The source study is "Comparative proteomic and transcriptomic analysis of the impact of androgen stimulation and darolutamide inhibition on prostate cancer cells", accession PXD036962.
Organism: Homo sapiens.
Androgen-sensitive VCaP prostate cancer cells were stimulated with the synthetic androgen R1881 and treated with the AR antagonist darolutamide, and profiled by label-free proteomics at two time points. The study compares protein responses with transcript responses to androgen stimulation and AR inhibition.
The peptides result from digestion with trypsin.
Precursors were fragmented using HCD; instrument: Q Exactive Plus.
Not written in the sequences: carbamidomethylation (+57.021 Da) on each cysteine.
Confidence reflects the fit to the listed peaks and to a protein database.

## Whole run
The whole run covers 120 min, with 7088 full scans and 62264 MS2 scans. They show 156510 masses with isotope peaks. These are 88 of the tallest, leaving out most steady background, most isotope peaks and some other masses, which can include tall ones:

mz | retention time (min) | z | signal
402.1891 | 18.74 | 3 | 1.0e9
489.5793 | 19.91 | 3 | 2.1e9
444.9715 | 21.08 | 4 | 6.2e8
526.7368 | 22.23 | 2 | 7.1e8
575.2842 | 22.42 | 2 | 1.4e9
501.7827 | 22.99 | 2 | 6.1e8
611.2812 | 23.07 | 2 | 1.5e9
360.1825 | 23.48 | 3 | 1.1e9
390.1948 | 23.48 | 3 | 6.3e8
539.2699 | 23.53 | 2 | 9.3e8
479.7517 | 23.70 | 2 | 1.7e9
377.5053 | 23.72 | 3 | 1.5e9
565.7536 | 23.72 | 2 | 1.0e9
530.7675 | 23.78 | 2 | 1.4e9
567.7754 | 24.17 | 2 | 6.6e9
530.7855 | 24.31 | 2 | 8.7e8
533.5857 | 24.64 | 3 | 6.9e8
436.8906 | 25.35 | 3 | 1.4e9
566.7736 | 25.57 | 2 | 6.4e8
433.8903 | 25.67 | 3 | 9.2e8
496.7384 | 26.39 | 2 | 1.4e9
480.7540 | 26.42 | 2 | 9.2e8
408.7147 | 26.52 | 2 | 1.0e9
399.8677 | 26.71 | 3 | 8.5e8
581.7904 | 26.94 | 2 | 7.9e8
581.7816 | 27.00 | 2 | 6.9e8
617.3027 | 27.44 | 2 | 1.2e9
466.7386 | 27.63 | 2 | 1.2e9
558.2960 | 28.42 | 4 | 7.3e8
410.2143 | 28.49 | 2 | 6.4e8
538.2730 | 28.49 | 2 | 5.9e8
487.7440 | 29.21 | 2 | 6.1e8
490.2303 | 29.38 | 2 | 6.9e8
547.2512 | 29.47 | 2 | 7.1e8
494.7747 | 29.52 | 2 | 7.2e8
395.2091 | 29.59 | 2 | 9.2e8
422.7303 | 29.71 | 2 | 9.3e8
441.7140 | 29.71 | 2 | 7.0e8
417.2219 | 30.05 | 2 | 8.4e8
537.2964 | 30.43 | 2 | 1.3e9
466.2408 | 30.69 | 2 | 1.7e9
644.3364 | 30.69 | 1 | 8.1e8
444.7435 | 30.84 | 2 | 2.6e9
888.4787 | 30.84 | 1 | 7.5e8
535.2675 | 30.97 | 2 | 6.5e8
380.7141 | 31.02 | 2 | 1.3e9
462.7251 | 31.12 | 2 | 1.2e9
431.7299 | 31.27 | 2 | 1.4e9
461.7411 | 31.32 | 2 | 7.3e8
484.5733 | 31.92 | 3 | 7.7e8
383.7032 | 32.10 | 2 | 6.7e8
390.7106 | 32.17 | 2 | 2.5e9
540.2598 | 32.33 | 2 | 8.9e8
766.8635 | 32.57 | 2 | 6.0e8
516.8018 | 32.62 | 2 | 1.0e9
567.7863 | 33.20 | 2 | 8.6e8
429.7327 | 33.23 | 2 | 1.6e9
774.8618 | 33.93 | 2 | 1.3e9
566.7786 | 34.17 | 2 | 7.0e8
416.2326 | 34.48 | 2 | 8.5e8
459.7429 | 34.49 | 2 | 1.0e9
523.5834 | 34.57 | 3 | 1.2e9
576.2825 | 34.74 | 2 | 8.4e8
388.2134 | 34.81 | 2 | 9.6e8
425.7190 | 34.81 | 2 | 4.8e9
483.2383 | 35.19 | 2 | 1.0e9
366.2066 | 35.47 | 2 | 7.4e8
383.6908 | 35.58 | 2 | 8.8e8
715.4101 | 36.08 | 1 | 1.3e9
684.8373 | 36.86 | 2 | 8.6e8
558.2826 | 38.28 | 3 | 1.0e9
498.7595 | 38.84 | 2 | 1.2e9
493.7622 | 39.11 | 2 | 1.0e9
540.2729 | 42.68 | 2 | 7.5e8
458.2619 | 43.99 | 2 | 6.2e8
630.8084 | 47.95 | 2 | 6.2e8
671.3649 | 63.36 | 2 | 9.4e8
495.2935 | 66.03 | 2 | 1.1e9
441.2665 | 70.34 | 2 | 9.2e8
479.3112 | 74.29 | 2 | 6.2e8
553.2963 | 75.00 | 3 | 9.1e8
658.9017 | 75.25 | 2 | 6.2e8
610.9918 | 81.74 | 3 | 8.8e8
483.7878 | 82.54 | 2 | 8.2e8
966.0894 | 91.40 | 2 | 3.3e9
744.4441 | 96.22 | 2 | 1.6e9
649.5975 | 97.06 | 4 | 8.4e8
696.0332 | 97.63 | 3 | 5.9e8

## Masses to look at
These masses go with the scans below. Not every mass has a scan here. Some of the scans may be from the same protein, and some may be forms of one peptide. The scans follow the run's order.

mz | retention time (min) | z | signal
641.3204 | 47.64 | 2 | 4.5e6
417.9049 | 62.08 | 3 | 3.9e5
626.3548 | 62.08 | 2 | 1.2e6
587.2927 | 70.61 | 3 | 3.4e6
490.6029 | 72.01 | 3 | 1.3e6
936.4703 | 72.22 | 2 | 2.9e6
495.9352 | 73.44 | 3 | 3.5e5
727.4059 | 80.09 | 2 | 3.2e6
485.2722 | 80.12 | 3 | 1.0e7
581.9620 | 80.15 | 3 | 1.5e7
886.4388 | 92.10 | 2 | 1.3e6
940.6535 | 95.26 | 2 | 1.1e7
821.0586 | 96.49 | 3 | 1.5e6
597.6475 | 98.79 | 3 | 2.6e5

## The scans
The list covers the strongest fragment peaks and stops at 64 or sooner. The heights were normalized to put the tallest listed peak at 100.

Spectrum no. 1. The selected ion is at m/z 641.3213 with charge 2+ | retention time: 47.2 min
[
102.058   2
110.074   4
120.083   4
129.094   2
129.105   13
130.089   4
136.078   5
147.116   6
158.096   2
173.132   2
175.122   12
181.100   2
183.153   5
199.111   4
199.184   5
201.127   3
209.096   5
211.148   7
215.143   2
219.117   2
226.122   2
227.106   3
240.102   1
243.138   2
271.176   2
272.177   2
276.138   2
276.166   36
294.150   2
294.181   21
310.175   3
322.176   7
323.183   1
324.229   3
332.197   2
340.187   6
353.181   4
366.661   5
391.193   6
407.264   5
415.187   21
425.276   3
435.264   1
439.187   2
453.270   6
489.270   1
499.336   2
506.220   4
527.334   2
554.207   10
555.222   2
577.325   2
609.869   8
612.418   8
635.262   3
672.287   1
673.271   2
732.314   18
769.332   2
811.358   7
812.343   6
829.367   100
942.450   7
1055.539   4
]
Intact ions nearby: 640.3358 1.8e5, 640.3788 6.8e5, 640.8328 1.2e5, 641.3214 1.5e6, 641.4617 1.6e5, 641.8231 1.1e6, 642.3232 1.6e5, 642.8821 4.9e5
Peak annotations: y7 = 829.367 | y2 = 276.166 | y7++ = 415.187 | y6 = 732.314 | internal PPEDD = 554.207 | y8 = 942.450 | b3-H2O = 322.176 | y7-H2O = 811.358 | b3 = 340.187 | b4 = 453.270 | y7-NH3 = 812.343 | y3 = 391.193 | y6++ = 366.661 | y4 = 506.220 | y9 = 1055.539 | a4 = 425.276 | internal PLL = 324.229 | y5 = 635.262 | b4-H2O = 435.264
Proposed sequence: EPLLPPEDDTR, probability 99%
From: Cadherin-1 (CDH1, P12830)

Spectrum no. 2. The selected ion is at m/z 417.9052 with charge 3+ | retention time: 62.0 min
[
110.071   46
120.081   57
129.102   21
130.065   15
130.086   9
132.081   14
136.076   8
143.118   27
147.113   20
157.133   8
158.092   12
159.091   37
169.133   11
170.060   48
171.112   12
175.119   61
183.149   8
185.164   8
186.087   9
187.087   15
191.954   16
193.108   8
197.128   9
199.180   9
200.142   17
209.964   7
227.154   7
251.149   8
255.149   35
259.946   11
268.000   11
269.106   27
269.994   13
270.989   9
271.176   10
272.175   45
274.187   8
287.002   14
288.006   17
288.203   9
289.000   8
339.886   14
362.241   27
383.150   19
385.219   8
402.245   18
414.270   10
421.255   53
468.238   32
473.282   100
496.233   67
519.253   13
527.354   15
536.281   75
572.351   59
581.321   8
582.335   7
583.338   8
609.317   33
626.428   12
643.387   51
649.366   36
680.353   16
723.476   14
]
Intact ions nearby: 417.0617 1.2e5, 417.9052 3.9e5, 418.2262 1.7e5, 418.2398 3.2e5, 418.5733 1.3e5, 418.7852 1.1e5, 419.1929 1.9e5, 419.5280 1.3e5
Peak annotations: y4 = 473.282 | b5 = 496.233 | y1 = 175.119 | y5 = 572.351 | y6 = 643.387 | immonium H = 110.071 | b6 = 609.317 | a5 = 468.238 | b2 = 269.106 | b4 = 383.150 | y3 = 402.245 | b7 = 680.353 | y1-NH3 = 158.092 | y2-NH3 = 271.176 | y2 = 288.203 | y3-NH3 = 385.219 | a6 = 581.321
Proposed sequence: HMGGILAVANIR, probability 99%
From: Prolyl endopeptidase (PREP, P48147)

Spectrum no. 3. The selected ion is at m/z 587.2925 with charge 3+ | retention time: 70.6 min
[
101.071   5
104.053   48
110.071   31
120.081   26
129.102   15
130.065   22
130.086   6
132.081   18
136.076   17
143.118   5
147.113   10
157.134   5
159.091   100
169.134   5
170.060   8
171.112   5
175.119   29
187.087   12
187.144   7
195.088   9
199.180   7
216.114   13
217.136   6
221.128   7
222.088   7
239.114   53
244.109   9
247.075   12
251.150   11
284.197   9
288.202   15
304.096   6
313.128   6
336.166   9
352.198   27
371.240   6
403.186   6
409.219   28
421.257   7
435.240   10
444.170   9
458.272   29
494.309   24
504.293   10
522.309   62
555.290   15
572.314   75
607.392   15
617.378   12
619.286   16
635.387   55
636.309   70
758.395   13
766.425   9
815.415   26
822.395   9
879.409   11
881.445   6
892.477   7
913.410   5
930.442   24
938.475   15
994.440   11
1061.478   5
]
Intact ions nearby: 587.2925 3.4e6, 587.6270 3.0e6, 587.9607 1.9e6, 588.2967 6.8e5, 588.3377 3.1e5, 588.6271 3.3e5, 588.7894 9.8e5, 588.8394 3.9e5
Peak annotations: immonium W = 159.091 | y5-CH4SO = 572.314 | y5 = 636.309 | b6 = 635.387 | b2 = 239.114 | immonium M = 104.053 | immonium H = 110.071 | y1 = 175.119 | y4-CH4SO = 458.272 | b4 = 409.219 | b3 = 352.198 | y7-CH4SO = 815.415 | y8-CH4SO = 930.442 | y5-NH3 = 619.286 | b9 = 938.475 | a6 = 607.392 | y2 = 288.202 | internal GW-CO = 216.114 | y6-CH4SO = 758.395 | b6-H2O = 617.378 | internal MD = 247.075 | y7 = 879.409 | y8 = 994.440 | internal HL = 251.150 | b5-H2O = 504.293 | y3 = 435.240 | internal LGL = 284.197 | internal GW = 244.109 | b7 = 766.425 | y6 = 822.395 | internal HLGL = 421.257 | y6-NH3++ = 403.186 | internal MDG = 304.096 | y3-CH4SO = 371.240 | internal LG-CO = 143.118 | internal LG = 171.112 | y9-CH4SO = 1061.478
Proposed sequence: THLGLIMDGWNSM(+15.99)IR, probability 99%
From: Phosphatidylinositol-3-phosphatase SAC1 (SACM1L, Q9NTJ5)

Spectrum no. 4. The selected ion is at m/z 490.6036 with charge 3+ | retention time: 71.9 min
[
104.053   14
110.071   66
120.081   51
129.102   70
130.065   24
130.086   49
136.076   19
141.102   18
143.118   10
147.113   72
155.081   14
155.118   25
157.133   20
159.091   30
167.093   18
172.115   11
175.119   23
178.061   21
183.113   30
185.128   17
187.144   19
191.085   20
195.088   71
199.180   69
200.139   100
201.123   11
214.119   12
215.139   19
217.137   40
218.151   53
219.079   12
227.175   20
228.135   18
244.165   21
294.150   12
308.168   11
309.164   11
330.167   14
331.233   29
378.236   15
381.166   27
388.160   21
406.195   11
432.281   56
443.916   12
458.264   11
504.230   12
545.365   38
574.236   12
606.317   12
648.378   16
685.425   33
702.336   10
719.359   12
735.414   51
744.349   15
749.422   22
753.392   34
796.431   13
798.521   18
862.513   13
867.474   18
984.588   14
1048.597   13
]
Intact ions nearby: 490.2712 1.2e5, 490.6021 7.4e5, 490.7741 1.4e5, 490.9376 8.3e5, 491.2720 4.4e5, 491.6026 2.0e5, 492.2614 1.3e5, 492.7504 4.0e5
Peak annotations: a2 = 200.139 | y1 = 147.113 | y1-H2O = 129.102 | immonium H = 110.071 | y4 = 432.281 | y2 = 218.151 | y1-NH3 = 130.086 | y5 = 545.365 | y7-CH4SO = 685.425 | immonium W = 159.091 | y3 = 331.233 | internal GHW = 381.166 | y7 = 749.422 | b2 = 228.135 | y9-CH4SO = 984.588 | immonium M = 104.053 | y8 = 862.513 | y9 = 1048.597 | internal WLGM(+15.99) = 504.230 | y2-NH3 = 201.123
Proposed sequence: NLGHWLGM(+15.99)ITLAK, probability 99%
From: CCR4-NOT transcription complex subunit 1 (CNOT1, A5YKK6)

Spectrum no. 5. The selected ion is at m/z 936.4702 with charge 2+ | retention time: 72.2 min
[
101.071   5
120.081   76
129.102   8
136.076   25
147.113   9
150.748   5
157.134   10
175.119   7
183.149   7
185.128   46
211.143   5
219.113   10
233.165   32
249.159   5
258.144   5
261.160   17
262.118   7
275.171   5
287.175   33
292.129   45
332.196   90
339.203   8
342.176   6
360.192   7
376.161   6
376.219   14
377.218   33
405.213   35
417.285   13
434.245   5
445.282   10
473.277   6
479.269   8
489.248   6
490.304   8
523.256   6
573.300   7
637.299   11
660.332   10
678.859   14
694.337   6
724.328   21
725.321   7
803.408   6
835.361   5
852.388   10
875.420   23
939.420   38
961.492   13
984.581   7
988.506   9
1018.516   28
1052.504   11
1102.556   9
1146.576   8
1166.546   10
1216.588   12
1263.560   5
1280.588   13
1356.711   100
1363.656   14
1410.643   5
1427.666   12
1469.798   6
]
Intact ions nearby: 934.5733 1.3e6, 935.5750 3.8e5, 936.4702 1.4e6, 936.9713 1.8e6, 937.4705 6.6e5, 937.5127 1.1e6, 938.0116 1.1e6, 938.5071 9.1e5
Peak annotations: b3 = 332.196 | immonium F = 120.081 | b2 = 185.128 | y8 = 939.420 | y8-CH4SO = 875.420 | y6 = 724.328 | y3 = 376.219 | y12-CH4SO = 1363.656 | a4 = 417.285 | y11 = 1280.588 | y11-CH4SO = 1216.588 | y12 = 1427.666 | y9 = 1052.504 | y5 = 637.299 | b4 = 445.282 | y6-CH4SO = 660.332 | y7 = 852.388 | a2 = 157.134 | y10 = 1166.546 | y9-CH4SO = 988.506 | y1 = 147.113 | internal AFIF = 479.269 | y1-H2O = 129.102 | y5-CH4SO = 573.300 | internal IFNN = 489.248 | internal FNN = 376.161 | y4 = 523.256 | b7-NH3 = 803.408 | internal NNL = 342.176 | y7-NH3 = 835.361 | y2 = 275.171 | y2-NH3 = 258.144 | y11-NH3 = 1263.560 | immonium Q = 101.071 | y12-NH3 = 1410.643
Proposed sequence: IAFIFNNLSQSNM(+15.99)TQK, probability 99%
From: CCR4-NOT transcription complex subunit 1 (CNOT1, A5YKK6)

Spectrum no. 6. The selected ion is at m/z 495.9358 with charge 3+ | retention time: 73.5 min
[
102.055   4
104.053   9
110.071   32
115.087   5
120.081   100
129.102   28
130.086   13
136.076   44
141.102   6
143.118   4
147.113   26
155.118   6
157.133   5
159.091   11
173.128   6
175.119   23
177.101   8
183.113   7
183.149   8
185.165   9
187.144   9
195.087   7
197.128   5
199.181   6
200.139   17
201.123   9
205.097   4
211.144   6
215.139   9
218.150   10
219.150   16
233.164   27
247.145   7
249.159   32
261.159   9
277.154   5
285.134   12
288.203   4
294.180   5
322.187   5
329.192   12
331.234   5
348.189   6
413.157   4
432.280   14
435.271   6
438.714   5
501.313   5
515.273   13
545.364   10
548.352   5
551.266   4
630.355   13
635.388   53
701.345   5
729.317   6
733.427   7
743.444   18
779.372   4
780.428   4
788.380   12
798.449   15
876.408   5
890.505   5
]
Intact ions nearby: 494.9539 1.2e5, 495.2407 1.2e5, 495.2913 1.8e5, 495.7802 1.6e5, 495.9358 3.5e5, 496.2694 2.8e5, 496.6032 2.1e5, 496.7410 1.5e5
Compared with scan 4, the neutral mass is about 16.00 Da heavier. Shared peaks include that scan's y1, y2, y3, y4 and y5.
Peak annotations: immonium H = 110.071 | y1-H2O = 129.102 | y1 = 147.113 | a2 = 200.139 | y4 = 432.280 | y1-NH3 = 130.086 | immonium W = 159.091 | y2 = 218.150 | y5 = 545.364 | immonium M = 104.053 | y2-NH3 = 201.123 | y7 = 733.427 | y3 = 331.234 | internal GHW(+31.99) = 413.157
Proposed sequence: NLGHW(+31.99)LGMITLAK, probability 65%
From: CCR4-NOT transcription complex subunit 1 (CNOT1, A5YKK6), if the peptide is right

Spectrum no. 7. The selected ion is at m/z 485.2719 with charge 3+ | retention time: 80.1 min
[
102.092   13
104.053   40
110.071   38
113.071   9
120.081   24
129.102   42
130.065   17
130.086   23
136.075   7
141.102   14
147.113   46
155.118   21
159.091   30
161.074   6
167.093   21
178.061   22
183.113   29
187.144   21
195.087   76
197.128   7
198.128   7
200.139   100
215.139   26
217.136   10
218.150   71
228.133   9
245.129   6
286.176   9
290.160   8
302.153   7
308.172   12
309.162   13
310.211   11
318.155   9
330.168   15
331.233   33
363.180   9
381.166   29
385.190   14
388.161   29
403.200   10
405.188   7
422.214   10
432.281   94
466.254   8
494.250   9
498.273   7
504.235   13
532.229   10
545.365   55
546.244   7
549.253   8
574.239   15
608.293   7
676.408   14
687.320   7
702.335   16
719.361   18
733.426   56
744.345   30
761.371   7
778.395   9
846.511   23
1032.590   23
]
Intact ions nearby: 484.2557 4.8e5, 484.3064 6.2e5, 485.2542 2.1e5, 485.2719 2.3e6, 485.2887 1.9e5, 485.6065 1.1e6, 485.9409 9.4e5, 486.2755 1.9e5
Compared with scan 4, the neutral mass is about 16.00 Da lighter. The peaks in common include that scan's b2, y1, y2, y3, y4 and y5. Moved by the same mass: scan 4's y7 to 733.426, y8 to 846.511, y9 to 1032.590.
Peak annotations: a2 = 200.139 | y4 = 432.281 | internal GH = 195.087 | y2 = 218.150 | y7 = 733.426 | y5 = 545.365 | y1 = 147.113 | y1-H2O = 129.102 | immonium M = 104.053 | immonium H = 110.071 | y3 = 331.233 | immonium W = 159.091 | internal GHW = 381.166 | internal IT = 215.139 | y8 = 846.511 | y9 = 1032.590 | y1-NH3 = 130.086 | internal GH-CO = 167.093 | internal IT-CO = 187.144 | y6 = 676.408 | internal LGH = 308.172 | internal GMIT = 403.200 | b4 = 422.214 | internal MI-CO = 217.136 | internal LGHW = 494.250 | b7 = 778.395 | b2 = 228.133 | internal TLA = 286.176 | b7-NH3 = 761.371 | b5 = 608.293 | internal LGM = 302.153 | internal IT-H2O = 197.128 | b4-NH3 = 405.188 | internal MI = 245.129
Proposed sequence: NLGHWLGMITLAK, probability 99%
From: CCR4-NOT transcription complex subunit 1 (CNOT1, A5YKK6)

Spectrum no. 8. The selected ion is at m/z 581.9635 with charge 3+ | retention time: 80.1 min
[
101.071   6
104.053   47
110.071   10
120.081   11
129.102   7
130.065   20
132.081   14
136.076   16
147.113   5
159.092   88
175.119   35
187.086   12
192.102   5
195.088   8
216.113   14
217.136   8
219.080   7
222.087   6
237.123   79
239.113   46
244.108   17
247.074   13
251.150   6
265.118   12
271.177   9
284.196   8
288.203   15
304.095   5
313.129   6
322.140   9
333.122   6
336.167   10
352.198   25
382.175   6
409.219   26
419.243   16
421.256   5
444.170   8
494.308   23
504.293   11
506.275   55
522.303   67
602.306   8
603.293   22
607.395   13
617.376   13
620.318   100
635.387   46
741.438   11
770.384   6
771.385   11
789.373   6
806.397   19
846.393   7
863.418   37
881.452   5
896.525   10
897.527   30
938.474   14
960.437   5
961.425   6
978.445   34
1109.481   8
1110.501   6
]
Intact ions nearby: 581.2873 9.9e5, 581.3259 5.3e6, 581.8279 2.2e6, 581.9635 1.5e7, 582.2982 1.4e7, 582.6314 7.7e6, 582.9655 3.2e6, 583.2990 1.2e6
Relative to scan 3, the neutral mass is about 15.99 Da lighter. The peaks in common include that scan's b2, b3, b4, b6, b9, y1 and y2. Moved by the same mass: scan 3's y3 to 419.243, y5 to 620.318, y6 to 806.397, y7 to 863.418, y8 to 978.445.
Peak annotations: y5 = 620.318 | immonium W = 159.092 | b5 = 522.303 | y4 = 506.275 | immonium M = 104.053 | b2 = 239.113 | b6 = 635.387 | y7 = 863.418 | y1 = 175.119 | y8 = 978.445 | b4 = 409.219 | b3 = 352.198 | a5 = 494.308 | y5-NH3 = 603.293 | y6 = 806.397 | internal GW = 244.108 | y3 = 419.243 | y2 = 288.203 | internal GW-CO = 216.113 | b9 = 938.474 | a6 = 607.395 | internal MD = 247.074 | b6-H2O = 617.376 | b5-H2O = 504.293 | immonium H = 110.071 | y2-NH3 = 271.177 | y5-H2O = 602.306 | y9 = 1109.481 | internal LGL = 284.196 | y7-NH3 = 846.393 | internal SM = 219.080 | y8-NH3 = 961.425 | internal HL = 251.150 | internal NSM = 333.122 | y6-NH3 = 789.373 | y8-H2O = 960.437 | b8 = 881.452 | internal MDG = 304.095 | internal HLGL = 421.256
Proposed sequence: THLGLIMDGWNSMIR, probability 99%
From: Phosphatidylinositol-3-phosphatase SAC1 (SACM1L, Q9NTJ5)

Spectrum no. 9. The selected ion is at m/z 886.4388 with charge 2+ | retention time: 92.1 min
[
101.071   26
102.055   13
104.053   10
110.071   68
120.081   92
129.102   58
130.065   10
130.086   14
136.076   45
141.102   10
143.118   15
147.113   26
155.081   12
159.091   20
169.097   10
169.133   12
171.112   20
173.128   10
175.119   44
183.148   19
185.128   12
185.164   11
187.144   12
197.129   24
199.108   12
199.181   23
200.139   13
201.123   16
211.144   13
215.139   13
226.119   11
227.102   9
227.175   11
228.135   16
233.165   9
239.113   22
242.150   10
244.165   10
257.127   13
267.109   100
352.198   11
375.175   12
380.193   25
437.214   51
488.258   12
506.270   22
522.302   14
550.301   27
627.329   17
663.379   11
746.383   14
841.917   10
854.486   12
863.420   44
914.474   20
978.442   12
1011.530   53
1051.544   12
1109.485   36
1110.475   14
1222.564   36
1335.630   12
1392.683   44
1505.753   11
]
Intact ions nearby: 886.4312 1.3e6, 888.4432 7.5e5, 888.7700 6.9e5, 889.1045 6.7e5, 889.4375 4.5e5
Compared with scan 8, this peptide measures about 27.99 Da heavier. The peaks in common include that scan's y1, y4, y7, y8 and y9. Shifted by that mass: scan 8's b2 to 267.109, b3 to 380.193, b4 to 437.214, b5 to 550.301, b6 to 663.379.
Peak annotations: b2 = 267.109 | immonium H = 110.071 | b4 = 437.214 | y7 = 863.420 | y1 = 175.119 | y12 = 1392.683 | y9 = 1109.485 | y10 = 1222.564 | b5 = 550.301 | b3 = 380.193 | internal LI-CO = 199.181 | y4 = 506.270 | a2 = 239.113 | internal LG = 171.112 | immonium W = 159.091 | internal LG-CO = 143.118 | a5 = 522.302 | a1 = 102.055 | y11 = 1335.630 | y4-H2O = 488.258 | y8 = 978.442 | b6 = 663.379 | internal LI = 227.175 | a3 = 352.198 | y13 = 1505.753 | immonium M = 104.053
Proposed sequence: (+27.99)-THLGLIMDGWNSMIR, probability 85%
From: Phosphatidylinositol-3-phosphatase SAC1 (SACM1L, Q9NTJ5)

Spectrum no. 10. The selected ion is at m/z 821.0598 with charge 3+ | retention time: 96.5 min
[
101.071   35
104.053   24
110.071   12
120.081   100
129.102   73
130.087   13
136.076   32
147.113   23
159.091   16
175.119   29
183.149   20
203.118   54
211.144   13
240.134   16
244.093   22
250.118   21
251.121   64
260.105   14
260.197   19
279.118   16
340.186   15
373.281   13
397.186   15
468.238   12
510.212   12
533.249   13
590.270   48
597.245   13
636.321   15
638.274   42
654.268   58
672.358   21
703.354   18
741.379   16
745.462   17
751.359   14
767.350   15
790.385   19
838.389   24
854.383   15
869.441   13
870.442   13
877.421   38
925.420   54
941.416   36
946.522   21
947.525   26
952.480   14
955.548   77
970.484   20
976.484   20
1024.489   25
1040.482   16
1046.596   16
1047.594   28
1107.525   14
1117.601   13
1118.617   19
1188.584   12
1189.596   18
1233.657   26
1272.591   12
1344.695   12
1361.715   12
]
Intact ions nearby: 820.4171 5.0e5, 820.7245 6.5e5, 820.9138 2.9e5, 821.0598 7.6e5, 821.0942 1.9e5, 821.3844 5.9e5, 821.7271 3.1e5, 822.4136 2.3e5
Peak annotations: immonium F = 120.081 | y6 = 654.268 | y6-CH4SO = 590.270 | y9-CH4SO = 877.421 | y9 = 941.416 | immonium Q = 101.071 | y1 = 175.119 | immonium M = 104.053 | b16-H2O++ = 838.389 | y10-CH4SO = 976.484 | b9 = 970.484 | y8-CH4SO = 790.385 | b11 13C = 1189.596 | y7-CH4SO = 703.354 | b7 = 741.379 | y10 = 1040.482 | y8 = 854.383 | b12-H2O++ = 636.321 | y7 = 767.350 | internal PLE = 340.186 | b9-H2O = 952.480 | y11-CH4SO = 1107.525 | b14-H2O++ = 751.359 | y5-CH4SO = 533.249 | b8 13C = 870.442 | y5 = 597.245 | b8 = 869.441 | b11 = 1188.584 | y4 = 510.212
Proposed sequence: GSEKPLEQTFATMVSSLGSGMM(+15.99)R as its M+1 isotope, probability 50%; or GSEKPLEQTFATMVSSLGSGM(+15.99)MR as its M+1 isotope, probability 45%
Localization is not certain.
From: Phosphatidylinositol-3-phosphatase SAC1 (SACM1L, Q9NTJ5)

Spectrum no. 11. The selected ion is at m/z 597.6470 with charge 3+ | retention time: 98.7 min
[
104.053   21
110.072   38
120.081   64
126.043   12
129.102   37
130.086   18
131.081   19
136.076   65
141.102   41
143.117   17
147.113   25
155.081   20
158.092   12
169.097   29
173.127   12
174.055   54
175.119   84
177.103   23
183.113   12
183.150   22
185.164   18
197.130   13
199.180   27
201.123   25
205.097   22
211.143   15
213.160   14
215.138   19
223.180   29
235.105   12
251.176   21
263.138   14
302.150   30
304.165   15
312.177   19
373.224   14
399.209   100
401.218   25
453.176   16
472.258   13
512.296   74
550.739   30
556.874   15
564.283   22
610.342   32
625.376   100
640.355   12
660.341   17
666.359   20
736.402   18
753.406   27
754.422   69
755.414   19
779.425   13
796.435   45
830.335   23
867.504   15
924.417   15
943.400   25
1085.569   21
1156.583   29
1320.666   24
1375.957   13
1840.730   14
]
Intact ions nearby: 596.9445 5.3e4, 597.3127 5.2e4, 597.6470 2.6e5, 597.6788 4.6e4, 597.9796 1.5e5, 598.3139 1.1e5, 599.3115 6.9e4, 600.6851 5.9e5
Peak annotations: y3 = 399.209 | y5 = 625.376 | y1 = 175.119 | y4 = 512.296 | y6 = 754.422 | immonium Y = 136.076 | immonium F = 120.081 | a2 = 141.102 | immonium H = 110.072 | internal PGF = 302.150 | b2 = 169.097 | internal PGFV = 401.218 | internal IS = 201.123 | internal GF-CO = 177.103 | internal GF = 205.097 | internal PGFVY = 564.283 | y8 = 1085.569 | internal PG = 155.081 | y2 = 312.177 | y6-H2O = 736.402 | y10++ = 660.341 | internal YAW(+31.99) = 453.176 | b8 = 924.417 | internal GFV = 304.165 | y7 = 867.504 | internal VY = 263.138 | b5 = 472.258 | y1-NH3 = 158.092 | internal IS-H2O = 183.113 | internal IS-CO = 173.127
Proposed sequence: APGFVYAW(+31.99)LELISHR, probability 90%
From: CCR4-NOT transcription complex subunit 1 (CNOT1, A5YKK6)

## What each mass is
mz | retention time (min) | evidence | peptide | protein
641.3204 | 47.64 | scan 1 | EPLLPPEDDTR | CDH1
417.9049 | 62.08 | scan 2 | HMGGILAVANIR | PREP
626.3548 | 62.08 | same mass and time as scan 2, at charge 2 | HMGGILAVANIR | PREP
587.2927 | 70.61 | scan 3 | THLGLIMDGWNSM(+15.99)IR | SACM1L
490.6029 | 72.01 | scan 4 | NLGHWLGM(+15.99)ITLAK | CNOT1
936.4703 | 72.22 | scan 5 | IAFIFNNLSQSNM(+15.99)TQK | CNOT1
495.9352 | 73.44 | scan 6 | NLGHW(+31.99)LGMITLAK (uncertain) | CNOT1, if the peptide is right
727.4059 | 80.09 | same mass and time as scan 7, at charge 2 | NLGHWLGMITLAK | CNOT1
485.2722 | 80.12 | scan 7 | NLGHWLGMITLAK | CNOT1
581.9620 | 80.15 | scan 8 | THLGLIMDGWNSMIR | SACM1L
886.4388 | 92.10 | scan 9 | (+27.99)-THLGLIMDGWNSMIR | SACM1L
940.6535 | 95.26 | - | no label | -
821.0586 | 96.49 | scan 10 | GSEKPLEQTFATMVSSLGSGMM(+15.99)R as its M+1 isotope (site uncertain) | SACM1L
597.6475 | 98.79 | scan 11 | APGFVYAW(+31.99)LELISHR | CNOT1

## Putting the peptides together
- Scans 3, 8, 9 and 10: 2 peptides of Phosphatidylinositol-3-phosphatase SAC1 (SACM1L, Q9NTJ5). These scans cover residues 312-334 and 466-480 of its 587 residues.
- Scans 4, 5, 7 and 11: 3 peptides of CCR4-NOT transcription complex subunit 1 (CNOT1, A5YKK6). These scans cover residues 1099-1114, 1194-1206 and 2031-2045 of its 2376 residues. Scan 6 may belong here too.